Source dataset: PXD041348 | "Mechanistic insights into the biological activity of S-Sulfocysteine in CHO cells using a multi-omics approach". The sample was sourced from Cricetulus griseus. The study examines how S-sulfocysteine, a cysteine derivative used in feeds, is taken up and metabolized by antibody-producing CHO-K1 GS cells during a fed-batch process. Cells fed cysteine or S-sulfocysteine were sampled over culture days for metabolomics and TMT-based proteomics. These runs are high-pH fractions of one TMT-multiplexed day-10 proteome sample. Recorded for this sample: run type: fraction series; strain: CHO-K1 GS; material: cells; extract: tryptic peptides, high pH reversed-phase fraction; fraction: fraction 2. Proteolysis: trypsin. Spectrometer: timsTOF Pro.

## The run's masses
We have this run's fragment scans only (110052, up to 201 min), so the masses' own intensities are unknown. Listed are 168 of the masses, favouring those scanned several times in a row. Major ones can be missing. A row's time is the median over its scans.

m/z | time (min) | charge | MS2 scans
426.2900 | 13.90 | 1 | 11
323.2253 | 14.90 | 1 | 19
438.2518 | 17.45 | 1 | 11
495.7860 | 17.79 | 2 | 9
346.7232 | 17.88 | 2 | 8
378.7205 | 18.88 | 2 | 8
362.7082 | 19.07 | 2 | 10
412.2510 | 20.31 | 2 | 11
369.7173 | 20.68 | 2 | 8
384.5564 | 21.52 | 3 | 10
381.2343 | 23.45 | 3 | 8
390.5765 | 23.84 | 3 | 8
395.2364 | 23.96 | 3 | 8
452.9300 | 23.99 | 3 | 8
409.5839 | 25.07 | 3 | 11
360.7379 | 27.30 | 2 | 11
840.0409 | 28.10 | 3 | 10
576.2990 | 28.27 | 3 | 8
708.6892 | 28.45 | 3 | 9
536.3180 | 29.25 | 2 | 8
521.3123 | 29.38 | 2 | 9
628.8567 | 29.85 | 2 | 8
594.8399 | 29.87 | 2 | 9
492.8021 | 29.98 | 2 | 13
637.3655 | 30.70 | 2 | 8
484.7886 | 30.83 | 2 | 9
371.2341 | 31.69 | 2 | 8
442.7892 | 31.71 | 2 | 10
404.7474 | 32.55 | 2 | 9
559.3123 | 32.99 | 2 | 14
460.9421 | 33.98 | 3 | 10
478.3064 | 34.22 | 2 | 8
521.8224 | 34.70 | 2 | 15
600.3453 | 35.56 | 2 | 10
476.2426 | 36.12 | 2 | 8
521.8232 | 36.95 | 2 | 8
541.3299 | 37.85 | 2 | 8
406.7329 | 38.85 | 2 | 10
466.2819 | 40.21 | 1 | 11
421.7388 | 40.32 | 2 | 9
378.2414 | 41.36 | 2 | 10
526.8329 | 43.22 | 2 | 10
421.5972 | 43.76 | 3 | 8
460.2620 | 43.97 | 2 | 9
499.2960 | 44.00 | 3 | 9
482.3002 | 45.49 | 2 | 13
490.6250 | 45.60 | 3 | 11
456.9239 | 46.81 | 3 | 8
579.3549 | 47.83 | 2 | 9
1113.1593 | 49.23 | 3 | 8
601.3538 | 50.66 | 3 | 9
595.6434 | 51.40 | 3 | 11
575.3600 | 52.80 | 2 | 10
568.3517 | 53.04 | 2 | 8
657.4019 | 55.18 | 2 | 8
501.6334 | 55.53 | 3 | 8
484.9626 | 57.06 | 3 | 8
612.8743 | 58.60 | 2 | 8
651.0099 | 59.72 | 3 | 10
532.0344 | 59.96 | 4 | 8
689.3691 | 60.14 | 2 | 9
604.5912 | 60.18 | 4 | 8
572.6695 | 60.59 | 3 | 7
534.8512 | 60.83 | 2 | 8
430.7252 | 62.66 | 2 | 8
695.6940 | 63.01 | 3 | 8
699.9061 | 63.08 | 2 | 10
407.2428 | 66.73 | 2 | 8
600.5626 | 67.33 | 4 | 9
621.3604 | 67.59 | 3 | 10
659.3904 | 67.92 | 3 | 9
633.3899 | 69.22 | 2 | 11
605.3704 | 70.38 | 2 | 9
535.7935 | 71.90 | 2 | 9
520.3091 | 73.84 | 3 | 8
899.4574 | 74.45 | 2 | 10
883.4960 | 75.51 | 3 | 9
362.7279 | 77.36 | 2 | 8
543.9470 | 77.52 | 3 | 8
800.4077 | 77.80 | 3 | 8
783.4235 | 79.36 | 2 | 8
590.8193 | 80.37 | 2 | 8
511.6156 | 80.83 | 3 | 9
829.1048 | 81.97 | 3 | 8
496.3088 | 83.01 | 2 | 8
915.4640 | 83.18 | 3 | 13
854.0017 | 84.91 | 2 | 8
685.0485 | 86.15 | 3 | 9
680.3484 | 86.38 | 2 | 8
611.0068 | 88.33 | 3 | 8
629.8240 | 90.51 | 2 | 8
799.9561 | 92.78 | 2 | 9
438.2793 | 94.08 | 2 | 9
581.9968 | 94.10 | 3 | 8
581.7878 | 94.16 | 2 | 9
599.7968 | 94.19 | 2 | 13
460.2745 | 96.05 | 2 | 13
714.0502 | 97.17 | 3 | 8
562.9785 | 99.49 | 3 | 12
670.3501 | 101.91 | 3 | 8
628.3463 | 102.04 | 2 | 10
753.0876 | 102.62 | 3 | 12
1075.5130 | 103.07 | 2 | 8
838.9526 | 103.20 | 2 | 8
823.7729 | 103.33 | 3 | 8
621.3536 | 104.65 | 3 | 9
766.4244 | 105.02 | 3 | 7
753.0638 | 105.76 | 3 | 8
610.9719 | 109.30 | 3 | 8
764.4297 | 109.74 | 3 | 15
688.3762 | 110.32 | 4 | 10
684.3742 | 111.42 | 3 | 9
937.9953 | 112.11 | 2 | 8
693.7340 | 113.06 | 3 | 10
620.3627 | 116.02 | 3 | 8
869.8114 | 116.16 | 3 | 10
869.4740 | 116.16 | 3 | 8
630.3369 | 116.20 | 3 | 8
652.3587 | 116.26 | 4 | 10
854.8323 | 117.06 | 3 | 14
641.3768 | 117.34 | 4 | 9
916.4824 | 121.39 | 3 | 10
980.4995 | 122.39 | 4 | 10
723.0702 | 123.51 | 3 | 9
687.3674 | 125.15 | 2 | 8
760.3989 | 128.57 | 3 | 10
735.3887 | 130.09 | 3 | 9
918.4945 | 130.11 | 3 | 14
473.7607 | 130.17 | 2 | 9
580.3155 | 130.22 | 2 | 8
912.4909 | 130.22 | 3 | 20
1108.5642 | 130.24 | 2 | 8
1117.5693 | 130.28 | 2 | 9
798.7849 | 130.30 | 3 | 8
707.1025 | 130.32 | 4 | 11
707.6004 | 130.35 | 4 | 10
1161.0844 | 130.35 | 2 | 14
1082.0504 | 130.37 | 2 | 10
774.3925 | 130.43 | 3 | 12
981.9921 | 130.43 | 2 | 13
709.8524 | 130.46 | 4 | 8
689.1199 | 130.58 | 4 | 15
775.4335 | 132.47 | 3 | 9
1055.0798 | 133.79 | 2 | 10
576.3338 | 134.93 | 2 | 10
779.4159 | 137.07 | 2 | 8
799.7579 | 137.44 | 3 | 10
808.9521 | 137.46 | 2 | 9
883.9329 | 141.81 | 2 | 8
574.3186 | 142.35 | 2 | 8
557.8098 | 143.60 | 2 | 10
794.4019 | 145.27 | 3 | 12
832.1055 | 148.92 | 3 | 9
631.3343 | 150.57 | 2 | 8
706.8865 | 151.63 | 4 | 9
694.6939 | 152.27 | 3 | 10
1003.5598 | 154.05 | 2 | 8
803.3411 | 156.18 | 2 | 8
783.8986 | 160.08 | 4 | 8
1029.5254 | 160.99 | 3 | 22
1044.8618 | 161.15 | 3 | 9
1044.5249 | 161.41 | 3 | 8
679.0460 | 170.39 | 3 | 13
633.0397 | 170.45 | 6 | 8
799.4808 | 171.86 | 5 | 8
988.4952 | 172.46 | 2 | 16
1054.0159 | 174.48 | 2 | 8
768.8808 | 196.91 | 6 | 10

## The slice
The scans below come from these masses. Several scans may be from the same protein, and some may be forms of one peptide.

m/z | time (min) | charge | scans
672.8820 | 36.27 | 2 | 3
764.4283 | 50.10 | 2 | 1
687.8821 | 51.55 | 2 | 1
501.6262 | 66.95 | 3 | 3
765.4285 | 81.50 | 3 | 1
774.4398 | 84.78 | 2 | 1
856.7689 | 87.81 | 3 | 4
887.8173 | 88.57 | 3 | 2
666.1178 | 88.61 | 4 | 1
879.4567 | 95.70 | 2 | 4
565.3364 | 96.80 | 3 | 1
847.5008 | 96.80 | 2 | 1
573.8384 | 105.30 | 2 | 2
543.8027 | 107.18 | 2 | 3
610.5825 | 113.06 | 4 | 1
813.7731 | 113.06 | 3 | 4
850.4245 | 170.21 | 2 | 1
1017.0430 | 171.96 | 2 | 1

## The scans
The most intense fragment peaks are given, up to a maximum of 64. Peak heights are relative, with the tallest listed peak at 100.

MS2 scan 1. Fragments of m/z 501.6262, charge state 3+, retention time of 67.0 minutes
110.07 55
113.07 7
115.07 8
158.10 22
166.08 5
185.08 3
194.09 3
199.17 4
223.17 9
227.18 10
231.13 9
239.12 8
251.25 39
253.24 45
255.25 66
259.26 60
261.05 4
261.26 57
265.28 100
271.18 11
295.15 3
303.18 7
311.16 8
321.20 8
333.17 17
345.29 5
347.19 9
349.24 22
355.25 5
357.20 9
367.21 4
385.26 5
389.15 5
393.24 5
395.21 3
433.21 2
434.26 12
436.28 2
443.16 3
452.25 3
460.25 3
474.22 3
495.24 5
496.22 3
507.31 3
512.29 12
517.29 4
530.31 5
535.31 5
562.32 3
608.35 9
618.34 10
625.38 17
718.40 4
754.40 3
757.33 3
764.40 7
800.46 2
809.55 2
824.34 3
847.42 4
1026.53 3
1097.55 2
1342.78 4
Peak annotations:
512.29	y4
625.38	y5
434.26	b1
535.31	b2
764.40	b4
158.10	y1-NH3
295.15	y2-NH3
395.21	y3-H2O
517.29	b2-H2O
618.34	b3-H2O
507.31	a2
608.35	a3
110.07	Imm-H
Peptide call: (+304.21)-ETTQLLVTHR at M+1
Certainty: firm
Source protein: Syndecan-1 (SDC1, P47951)

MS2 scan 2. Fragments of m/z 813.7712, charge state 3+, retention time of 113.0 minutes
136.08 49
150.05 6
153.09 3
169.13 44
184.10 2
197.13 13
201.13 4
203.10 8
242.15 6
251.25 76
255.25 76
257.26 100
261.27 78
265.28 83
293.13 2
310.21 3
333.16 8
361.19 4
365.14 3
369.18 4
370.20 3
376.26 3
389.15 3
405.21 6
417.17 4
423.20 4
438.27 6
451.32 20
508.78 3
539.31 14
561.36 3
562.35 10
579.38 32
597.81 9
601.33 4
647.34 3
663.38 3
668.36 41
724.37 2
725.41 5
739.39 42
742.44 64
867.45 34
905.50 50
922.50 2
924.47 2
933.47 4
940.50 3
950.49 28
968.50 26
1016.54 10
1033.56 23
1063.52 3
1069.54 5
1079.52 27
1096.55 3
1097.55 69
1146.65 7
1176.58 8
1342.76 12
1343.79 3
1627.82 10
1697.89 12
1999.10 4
Peak annotations:
451.32	y1
579.38	y2
742.44	y3
905.50	y4
1033.56	y5
1146.65	y6
1342.76	y8
376.26	b1
539.31	b2
668.36	b3
739.39	b4
867.45	b5
968.50	b6
1097.55	b7
1697.89	b12
562.35	y2-NH3
725.41	y3-NH3
1016.54	y5-NH3
663.38	y8-NH3^2+
950.49	b6-H2O
1079.52	b7-H2O
1176.58	b8-H2O
940.50	a6
1069.54	a7
169.13	int(PV-CO)
197.13	int(PV)
242.15	int(LQ)
405.21	int(LQY)
438.27	int(PVLQ)
136.08	Imm-Y
Peptide call: (+304.21)-AYEAQTEPVLQYYQK(+304.21)
Certainty: firm
Source protein: GTP:AMP phosphotransferase AK3, mitochondrial (Ak3, G3HS21)

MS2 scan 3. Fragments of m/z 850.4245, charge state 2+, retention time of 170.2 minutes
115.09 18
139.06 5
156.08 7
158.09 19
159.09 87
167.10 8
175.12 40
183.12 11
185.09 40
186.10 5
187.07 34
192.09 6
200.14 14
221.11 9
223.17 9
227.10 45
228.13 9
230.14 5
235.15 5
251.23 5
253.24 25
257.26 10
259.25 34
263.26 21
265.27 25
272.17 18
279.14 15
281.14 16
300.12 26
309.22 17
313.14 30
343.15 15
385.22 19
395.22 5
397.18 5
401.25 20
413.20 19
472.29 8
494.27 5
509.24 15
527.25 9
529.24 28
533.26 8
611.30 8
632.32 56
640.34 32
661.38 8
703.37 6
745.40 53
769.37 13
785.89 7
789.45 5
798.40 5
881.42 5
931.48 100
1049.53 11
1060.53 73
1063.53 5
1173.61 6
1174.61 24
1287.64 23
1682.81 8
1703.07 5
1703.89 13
Peak annotations:
175.12	y1
272.17	y2
472.29	y4
632.32	y5
745.40	y6
931.48	y7
1060.53	y8
1173.61	y9
1287.64	y10
185.09	b2
300.12	b3
413.20	b4
527.25	b5
640.34	b6
769.37	b7
509.24	b5-H2O
228.13	int(LN)
159.09	Imm-W
Peptide call: (+42.01)-AADLNLEWIC(+57.02)SLPR
Certainty: firm
Source protein: Pleckstrin homology domain-containing family A member 5 isoform X8 (Plekha5, A0A9J7GJ45)

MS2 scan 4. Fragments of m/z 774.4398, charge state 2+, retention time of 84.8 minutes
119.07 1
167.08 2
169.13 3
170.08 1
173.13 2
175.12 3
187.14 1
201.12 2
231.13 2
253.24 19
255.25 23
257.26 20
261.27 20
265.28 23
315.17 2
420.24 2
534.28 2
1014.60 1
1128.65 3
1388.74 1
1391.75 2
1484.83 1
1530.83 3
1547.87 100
Peak annotations:
175.12	y1
1014.60	y9
1128.65	y10
420.24	b1
534.28	b2
1547.87	precursor
Peptide call: (+304.21)-DNPVTVTQTLR
Certainty: good
Source protein: Pleckstrin homology domain-containing family A member 5 isoform X8 (Plekha5, A0A9J7GJ45)

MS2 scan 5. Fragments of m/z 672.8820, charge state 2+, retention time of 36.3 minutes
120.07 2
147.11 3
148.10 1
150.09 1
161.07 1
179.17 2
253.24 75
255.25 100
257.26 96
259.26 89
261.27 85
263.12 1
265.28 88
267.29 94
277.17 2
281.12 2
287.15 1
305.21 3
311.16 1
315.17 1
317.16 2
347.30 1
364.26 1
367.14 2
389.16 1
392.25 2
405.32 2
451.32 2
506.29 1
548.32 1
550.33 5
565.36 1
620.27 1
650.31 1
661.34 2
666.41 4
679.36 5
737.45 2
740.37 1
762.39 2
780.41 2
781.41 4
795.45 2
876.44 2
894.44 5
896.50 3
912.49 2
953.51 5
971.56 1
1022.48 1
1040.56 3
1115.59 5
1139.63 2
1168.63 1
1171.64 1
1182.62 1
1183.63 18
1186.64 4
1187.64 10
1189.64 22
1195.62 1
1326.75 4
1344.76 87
Peak annotations:
451.32	y1
565.36	y2
666.41	y3
795.45	y4
896.50	y5
953.51	y6
392.25	b1
679.36	b4
780.41	b5
894.44	b6
661.34	b4-H2O
762.39	b5-H2O
876.44	b6-H2O
364.26	a1
1344.76	precursor
305.21	intact tag
Peptide call: (+304.21)-SGTETNK(+304.21)
Certainty: good
Source protein: GTP:AMP phosphotransferase AK3, mitochondrial (Ak3, G3HS21)

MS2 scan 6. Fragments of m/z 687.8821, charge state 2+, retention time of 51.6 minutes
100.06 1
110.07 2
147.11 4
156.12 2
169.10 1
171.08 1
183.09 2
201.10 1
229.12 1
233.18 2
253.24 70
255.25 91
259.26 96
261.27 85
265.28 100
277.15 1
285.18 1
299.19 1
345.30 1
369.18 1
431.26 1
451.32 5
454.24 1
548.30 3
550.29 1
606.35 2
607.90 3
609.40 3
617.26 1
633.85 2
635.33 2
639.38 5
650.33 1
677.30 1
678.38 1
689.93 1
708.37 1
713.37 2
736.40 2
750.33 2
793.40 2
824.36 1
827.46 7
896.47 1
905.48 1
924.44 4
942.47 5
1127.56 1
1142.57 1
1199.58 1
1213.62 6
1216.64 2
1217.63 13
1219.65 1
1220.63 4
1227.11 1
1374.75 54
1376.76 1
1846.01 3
Peak annotations:
451.32	y1
639.38	y3
827.46	y5
942.47	y6
548.30	b2
635.33	b3
793.40	b5
924.44	b6
1374.75	precursor
Peptide call: (+304.21)-QDSTGMK(+304.21)
Certainty: good
Source protein: Pleckstrin homology domain-containing family A member 5 isoform X8 (Plekha5, A0A9J7GJ45)

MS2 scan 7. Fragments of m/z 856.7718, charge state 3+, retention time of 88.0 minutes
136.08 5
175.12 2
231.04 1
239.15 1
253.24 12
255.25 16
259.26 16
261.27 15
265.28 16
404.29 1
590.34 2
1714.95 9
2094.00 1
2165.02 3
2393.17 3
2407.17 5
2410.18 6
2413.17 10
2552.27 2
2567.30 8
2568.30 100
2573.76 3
Peak annotations:
175.12	y1
2094.00	y14
2165.02	y15
404.29	b1
590.34	b3
2568.30	precursor
136.08	Imm-Y
Peptide call: (+304.21)-VADYC(+57.02)ENNYIQATDK(+304.21)R
Certainty: good
Source protein: Abl interactor 1 (Abi1, A0A8C2MFI9)

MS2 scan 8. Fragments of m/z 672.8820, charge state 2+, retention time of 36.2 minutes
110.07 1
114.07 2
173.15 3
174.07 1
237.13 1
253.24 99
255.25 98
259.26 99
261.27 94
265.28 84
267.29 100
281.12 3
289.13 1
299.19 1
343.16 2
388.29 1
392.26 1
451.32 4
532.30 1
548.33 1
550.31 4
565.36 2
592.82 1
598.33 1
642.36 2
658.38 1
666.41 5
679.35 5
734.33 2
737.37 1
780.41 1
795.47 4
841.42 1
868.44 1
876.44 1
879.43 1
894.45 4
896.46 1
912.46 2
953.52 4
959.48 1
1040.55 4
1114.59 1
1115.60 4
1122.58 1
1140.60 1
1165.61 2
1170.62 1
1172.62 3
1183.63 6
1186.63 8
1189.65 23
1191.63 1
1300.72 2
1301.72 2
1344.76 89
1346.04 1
The same precursor as scan 5 and at about the same time. The peaks in common include scan 5's b4, b5, b6, y1, y2, y3, y4 and y6.
Peak annotations:
451.32	y1
565.36	y2
666.41	y3
795.47	y4
953.52	y6
550.31	b3
679.35	b4
780.41	b5
894.45	b6
548.33	y2-NH3
532.30	b3-H2O
876.44	b6-H2O
1344.76	precursor
Peptide call: (+304.21)-SGTETNK(+304.21)
Certainty: fair
Source protein: GTP:AMP phosphotransferase AK3, mitochondrial (Ak3, G3HS21), if the peptide is right

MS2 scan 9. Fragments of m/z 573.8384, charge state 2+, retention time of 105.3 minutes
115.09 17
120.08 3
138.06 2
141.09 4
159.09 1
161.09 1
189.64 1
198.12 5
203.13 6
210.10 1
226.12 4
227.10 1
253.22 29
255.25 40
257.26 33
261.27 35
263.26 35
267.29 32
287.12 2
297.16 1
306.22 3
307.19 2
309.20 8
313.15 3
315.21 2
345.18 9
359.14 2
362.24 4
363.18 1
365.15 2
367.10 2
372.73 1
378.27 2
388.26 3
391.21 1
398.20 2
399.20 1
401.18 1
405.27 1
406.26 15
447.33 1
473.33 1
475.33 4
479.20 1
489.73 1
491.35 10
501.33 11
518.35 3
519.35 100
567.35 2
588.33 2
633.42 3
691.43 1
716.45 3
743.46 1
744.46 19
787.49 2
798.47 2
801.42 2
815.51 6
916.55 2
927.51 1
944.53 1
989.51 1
Peak annotations:
406.26	b1
519.35	b2
744.46	b4
944.53	b6
501.33	b2-H2O
798.47	b5-NH3
927.51	b6-NH3
378.27	a1
491.35	a2
916.55	a6
297.16	int(PQA)
Peptide call: (+304.21)-TLPQAEAL
Certainty: good
Source protein: GTP:AMP phosphotransferase AK3, mitochondrial (Ak3, G3HS21)

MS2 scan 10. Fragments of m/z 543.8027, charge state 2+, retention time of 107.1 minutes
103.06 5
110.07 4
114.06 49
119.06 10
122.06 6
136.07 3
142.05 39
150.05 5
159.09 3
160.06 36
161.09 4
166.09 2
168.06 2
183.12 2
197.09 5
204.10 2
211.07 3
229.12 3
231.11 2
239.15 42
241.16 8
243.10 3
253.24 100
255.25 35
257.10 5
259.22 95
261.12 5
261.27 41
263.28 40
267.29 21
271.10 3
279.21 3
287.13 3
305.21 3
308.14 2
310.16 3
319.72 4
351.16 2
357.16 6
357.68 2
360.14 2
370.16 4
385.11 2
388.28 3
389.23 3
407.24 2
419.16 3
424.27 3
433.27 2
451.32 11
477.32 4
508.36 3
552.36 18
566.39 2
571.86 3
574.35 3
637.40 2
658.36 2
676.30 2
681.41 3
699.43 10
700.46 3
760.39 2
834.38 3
Peak annotations: -
Peptide call: unassigned

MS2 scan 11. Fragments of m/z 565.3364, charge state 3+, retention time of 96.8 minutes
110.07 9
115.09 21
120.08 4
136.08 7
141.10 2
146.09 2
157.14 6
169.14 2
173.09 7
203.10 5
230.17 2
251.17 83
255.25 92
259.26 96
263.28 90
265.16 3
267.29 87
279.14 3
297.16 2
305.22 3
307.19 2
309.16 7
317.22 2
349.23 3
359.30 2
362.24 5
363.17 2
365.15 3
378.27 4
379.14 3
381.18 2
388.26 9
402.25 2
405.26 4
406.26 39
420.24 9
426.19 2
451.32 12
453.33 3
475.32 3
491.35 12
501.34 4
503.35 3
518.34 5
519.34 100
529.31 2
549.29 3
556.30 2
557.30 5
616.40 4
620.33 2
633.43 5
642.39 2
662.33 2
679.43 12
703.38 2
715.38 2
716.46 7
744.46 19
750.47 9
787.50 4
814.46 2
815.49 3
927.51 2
Against scan 9, the neutral mass is about 547.33 Da heavier. Shared peaks include scan 9's b1, b2 and b4.
Peak annotations:
451.32	y1
679.43	y3
750.47	y4
406.26	b1
519.34	b2
616.40	b3
744.46	b4
815.49	b5
501.34	b2-H2O
927.51	b6-NH3
378.27	a1
491.35	a2
716.46	a4
787.50	a5
297.16	int(PQA)
305.22	intact tag
Peptide call: (+304.21)-TLPQAEALDK(+304.21)
Certainty: firm
Source protein: GTP:AMP phosphotransferase AK3, mitochondrial (Ak3, G3HS21)

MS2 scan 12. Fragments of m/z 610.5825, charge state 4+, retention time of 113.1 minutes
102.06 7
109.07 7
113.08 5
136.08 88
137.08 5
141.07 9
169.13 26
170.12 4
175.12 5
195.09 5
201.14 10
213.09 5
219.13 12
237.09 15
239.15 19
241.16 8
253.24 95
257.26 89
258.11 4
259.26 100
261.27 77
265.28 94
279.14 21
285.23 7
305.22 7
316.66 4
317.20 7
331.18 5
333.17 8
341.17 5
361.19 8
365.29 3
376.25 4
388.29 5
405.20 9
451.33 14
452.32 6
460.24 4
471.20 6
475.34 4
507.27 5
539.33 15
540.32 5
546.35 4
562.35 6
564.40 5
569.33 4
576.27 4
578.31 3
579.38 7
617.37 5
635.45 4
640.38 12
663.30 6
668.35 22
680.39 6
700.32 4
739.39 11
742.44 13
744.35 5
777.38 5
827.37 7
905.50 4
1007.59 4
The same neutral mass as scan 2, at another charge and at about the same time. Recurring here: that scan's b1, b3, b4, y1, y2, y3 and y4.
Peak annotations:
451.33	y1
579.38	y2
742.44	y3
905.50	y4
376.25	b1
668.35	b3
739.39	b4
562.35	y2-NH3
102.06	Imm-E
136.08	Imm-Y
Peptide call: (+304.21)-AYEAQTEPVLQYYQK(+304.21)
Certainty: firm
Source protein: GTP:AMP phosphotransferase AK3, mitochondrial (Ak3, G3HS21)

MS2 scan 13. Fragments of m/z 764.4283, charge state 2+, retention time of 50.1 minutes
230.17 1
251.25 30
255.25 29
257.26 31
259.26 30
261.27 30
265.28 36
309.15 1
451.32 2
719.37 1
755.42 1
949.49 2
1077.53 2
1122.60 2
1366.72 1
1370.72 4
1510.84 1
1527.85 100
Peak annotations:
451.32	y1
1122.60	y8
1077.53	b8
755.42	precursor-H2O^2+
1527.85	precursor
Peptide call: (+304.21)-TGPGTTEEK(+304.21)
Certainty: good
Source protein: Pleckstrin homology domain-containing family A member 5 isoform X8 (Plekha5, A0A9J7GJ45)

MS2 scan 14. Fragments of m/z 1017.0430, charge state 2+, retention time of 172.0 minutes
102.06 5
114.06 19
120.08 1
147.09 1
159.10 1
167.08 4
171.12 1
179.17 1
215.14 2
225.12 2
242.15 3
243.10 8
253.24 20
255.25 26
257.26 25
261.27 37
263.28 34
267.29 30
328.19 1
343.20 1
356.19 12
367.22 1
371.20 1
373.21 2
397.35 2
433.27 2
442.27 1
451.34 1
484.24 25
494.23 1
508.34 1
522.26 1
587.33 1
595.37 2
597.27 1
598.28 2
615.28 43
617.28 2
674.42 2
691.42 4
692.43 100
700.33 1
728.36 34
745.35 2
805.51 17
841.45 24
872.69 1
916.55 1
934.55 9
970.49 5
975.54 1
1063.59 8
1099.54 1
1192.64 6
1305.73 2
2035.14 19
Peak annotations:
508.34	y2
595.37	y3
692.43	y4
805.51	y5
934.55	y6
1063.59	y7
1192.64	y8
1305.73	y9
114.06	b1
243.10	b2
356.19	b3
484.24	b4
615.28	b5
728.36	b6
841.45	b7
970.49	b8
1099.54	b9
674.42	y4-H2O
916.55	y6-H2O
597.27	b5-H2O
328.19	a3
242.15	int(LQ)
102.06	Imm-E
Peptide call: (+42.01)-AELQMLLEEEIPSGK(+304.21)
Certainty: firm
Source protein: Abl interactor 1 (Abi1, A0A8C2MFI9)

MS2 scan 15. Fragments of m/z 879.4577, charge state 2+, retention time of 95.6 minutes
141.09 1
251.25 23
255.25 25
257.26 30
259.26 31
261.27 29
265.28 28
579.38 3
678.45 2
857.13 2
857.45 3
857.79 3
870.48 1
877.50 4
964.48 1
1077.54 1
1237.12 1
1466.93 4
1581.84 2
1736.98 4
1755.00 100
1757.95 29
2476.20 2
Peak annotations: -
Peptide call: unidentified

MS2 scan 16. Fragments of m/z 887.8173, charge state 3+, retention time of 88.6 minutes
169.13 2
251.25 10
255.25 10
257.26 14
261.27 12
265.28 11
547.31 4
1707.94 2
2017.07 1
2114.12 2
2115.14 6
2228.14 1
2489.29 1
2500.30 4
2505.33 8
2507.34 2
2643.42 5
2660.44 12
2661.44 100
Peak annotations:
2115.14	y18
547.31	b2
2661.44	precursor
Peptide call: (+304.21)-NQPPVDEGATGASQGLLDRK(+304.21)
Certainty: tentative
Source protein: Syndecan-1 (SDC1, P47951), if the peptide is right

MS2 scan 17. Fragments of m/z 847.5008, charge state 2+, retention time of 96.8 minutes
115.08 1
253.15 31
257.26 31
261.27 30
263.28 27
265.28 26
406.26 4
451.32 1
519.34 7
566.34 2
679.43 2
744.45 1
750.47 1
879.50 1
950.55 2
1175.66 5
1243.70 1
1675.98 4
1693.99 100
Same neutral mass as scan 11, at another charge and at about the same time. The peaks in common include scan 11's b1, b2, b4, y1, y3 and y4.
Peak annotations:
451.32	y1
566.34	y2
679.43	y3
750.47	y4
879.50	y5
950.55	y6
1175.66	y8
406.26	b1
519.34	b2
744.45	b4
1243.70	b9
1693.99	precursor
Peptide call: (+304.21)-TLPQAEALDK(+304.21)
Certainty: good
Source protein: GTP:AMP phosphotransferase AK3, mitochondrial (Ak3, G3HS21)

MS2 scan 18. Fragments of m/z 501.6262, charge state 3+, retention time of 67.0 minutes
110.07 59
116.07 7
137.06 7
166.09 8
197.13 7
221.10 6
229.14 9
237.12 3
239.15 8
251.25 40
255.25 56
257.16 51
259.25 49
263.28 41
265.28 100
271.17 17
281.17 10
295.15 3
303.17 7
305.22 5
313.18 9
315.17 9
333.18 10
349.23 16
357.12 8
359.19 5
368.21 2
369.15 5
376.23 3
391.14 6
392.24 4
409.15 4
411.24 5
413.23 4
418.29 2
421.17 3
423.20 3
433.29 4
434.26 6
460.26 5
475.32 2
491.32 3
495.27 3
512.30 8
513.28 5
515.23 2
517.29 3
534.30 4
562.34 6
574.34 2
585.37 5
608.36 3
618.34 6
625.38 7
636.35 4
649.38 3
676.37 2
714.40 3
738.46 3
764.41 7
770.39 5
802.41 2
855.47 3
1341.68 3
Peak annotations:
413.23	y3
512.30	y4
625.38	y5
738.46	y6
434.26	b1
636.35	b3
764.41	b4
295.15	y2-NH3
495.27	y4-NH3
517.29	b2-H2O
618.34	b3-H2O
608.36	a3
110.07	Imm-H
Peptide call: (+304.21)-ETTQLLVTHR at M+1
Certainty: good
Source protein: Syndecan-1 (SDC1, P47951)

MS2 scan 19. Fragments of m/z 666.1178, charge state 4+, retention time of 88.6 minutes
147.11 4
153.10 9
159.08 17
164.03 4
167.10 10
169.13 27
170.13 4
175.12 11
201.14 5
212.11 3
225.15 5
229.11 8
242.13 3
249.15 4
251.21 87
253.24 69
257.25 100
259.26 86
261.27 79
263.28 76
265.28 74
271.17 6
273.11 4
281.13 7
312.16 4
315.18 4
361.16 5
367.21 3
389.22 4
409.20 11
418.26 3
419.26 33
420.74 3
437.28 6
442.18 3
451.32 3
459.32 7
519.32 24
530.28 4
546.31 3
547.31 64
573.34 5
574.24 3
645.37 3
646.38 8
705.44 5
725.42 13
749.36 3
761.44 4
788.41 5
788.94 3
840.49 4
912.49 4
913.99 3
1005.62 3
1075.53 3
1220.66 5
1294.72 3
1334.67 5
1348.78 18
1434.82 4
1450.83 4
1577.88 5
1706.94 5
Peak annotations:
451.32	y1
1005.62	y6
646.38	y9^2+
1348.78	y10
725.42	y11^2+
1577.88	y13
1706.94	y14
419.26	b1
547.31	b2
840.49	b5
530.28	b2-NH3
519.32	a2
Peptide call: (+304.21)-NQPPVDEGATGASQGLLDRK(+304.21)
Certainty: firm
Source protein: Syndecan-1 (SDC1, P47951)

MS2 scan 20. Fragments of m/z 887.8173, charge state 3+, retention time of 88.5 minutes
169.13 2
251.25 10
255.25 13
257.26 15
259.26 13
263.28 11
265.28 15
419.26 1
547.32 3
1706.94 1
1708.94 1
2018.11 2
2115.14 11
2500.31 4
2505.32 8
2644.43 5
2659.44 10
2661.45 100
Same neutral mass as scan 19, at another charge and at about the same time. Recurring here: that scan's b1, b2 and y14.
Peak annotations:
1706.94	y14
2018.11	y17
2115.14	y18
419.26	b1
547.32	b2
2661.45	precursor
Peptide call: (+304.21)-NQPPVDEGATGASQGLLDRK(+304.21)
Certainty: tentative
Source protein: Syndecan-1 (SDC1, P47951), if the peptide is right

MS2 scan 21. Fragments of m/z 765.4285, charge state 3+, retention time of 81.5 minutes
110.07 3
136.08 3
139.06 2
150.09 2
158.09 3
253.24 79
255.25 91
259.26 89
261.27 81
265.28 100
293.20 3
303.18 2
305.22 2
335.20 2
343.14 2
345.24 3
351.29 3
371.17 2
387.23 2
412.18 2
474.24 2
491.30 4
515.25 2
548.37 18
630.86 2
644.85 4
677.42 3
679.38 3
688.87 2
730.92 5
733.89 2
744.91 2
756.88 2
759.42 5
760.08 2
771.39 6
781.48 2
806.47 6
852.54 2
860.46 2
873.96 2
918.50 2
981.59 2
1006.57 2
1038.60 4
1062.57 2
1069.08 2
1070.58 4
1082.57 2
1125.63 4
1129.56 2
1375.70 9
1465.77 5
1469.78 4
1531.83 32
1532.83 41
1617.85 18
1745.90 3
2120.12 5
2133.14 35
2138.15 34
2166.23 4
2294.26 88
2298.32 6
Peak annotations:
548.37	y2
677.42	y3
806.47	y4
1006.57	y6
852.54	b2
981.59	b3
491.30	b3^2+
1038.60	b4
1125.63	b5
644.85	b6^2+
744.91	b8^2+
1617.85	b9
873.96	b10^2+
679.38	b7-H2O^2+
759.42	precursor-H2O^3+
2294.26	precursor
136.08	Imm-Y
Peptide call: (+304.21)-K(+304.21)DEGSYSLEEPK(+304.21)
Certainty: good
Source protein: Syndecan-1 (SDC1, P47951)

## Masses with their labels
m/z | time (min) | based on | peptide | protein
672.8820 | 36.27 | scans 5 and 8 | (+304.21)-SGTETNK(+304.21) | Ak3
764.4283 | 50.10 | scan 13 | (+304.21)-TGPGTTEEK(+304.21) | Plekha5
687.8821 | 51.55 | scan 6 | (+304.21)-QDSTGMK(+304.21) | Plekha5
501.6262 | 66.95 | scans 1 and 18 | (+304.21)-ETTQLLVTHR at M+1 | SDC1
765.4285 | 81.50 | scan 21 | (+304.21)-K(+304.21)DEGSYSLEEPK(+304.21) | SDC1
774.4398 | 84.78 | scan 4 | (+304.21)-DNPVTVTQTLR | Plekha5
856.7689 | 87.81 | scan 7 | (+304.21)-VADYC(+57.02)ENNYIQATDK(+304.21)R | Abi1
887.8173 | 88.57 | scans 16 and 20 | (+304.21)-NQPPVDEGATGASQGLLDRK(+304.21) (uncertain) | SDC1, if the peptide is right
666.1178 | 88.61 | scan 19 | (+304.21)-NQPPVDEGATGASQGLLDRK(+304.21) | SDC1
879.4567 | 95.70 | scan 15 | no label | -
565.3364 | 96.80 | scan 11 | (+304.21)-TLPQAEALDK(+304.21) | Ak3
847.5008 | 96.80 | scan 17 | (+304.21)-TLPQAEALDK(+304.21) | Ak3
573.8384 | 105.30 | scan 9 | (+304.21)-TLPQAEAL | Ak3
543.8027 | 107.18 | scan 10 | no label | -
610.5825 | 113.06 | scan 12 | (+304.21)-AYEAQTEPVLQYYQK(+304.21) | Ak3
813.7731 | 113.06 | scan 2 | (+304.21)-AYEAQTEPVLQYYQK(+304.21) | Ak3
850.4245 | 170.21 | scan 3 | (+42.01)-AADLNLEWIC(+57.02)SLPR | Plekha5
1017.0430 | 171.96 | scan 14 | (+42.01)-AELQMLLEEEIPSGK(+304.21) | Abi1

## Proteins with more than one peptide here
- Scans 1, 18, 19 and 21: 3 peptides of Syndecan-1 (SDC1, P47951). These scans cover residues 129-138, 230-249 and 280-291 of its 309 residues. Scans 16 and 20 may belong here too.
- Scans 2, 5, 9, 11, 12 and 17: 4 peptides of GTP:AMP phosphotransferase AK3, mitochondrial (Ak3, G3HS21). These scans cover residues 95-104, 175-189 and 197-203 of its 227 residues. Scan 8 may belong here too.
- Scans 3, 4, 6 and 13: 4 peptides of Pleckstrin homology domain-containing family A member 5 isoform X8 (Plekha5, A0A9J7GJ45). These scans cover residues 2-15, 180-186, 484-492 and 1007-1017 of its 1179 residues.
- Scans 7 and 14: 2 peptides of Abl interactor 1 (Abi1, A0A8C2MFI9). These scans cover residues 2-16 and 29-44 of its 481 residues.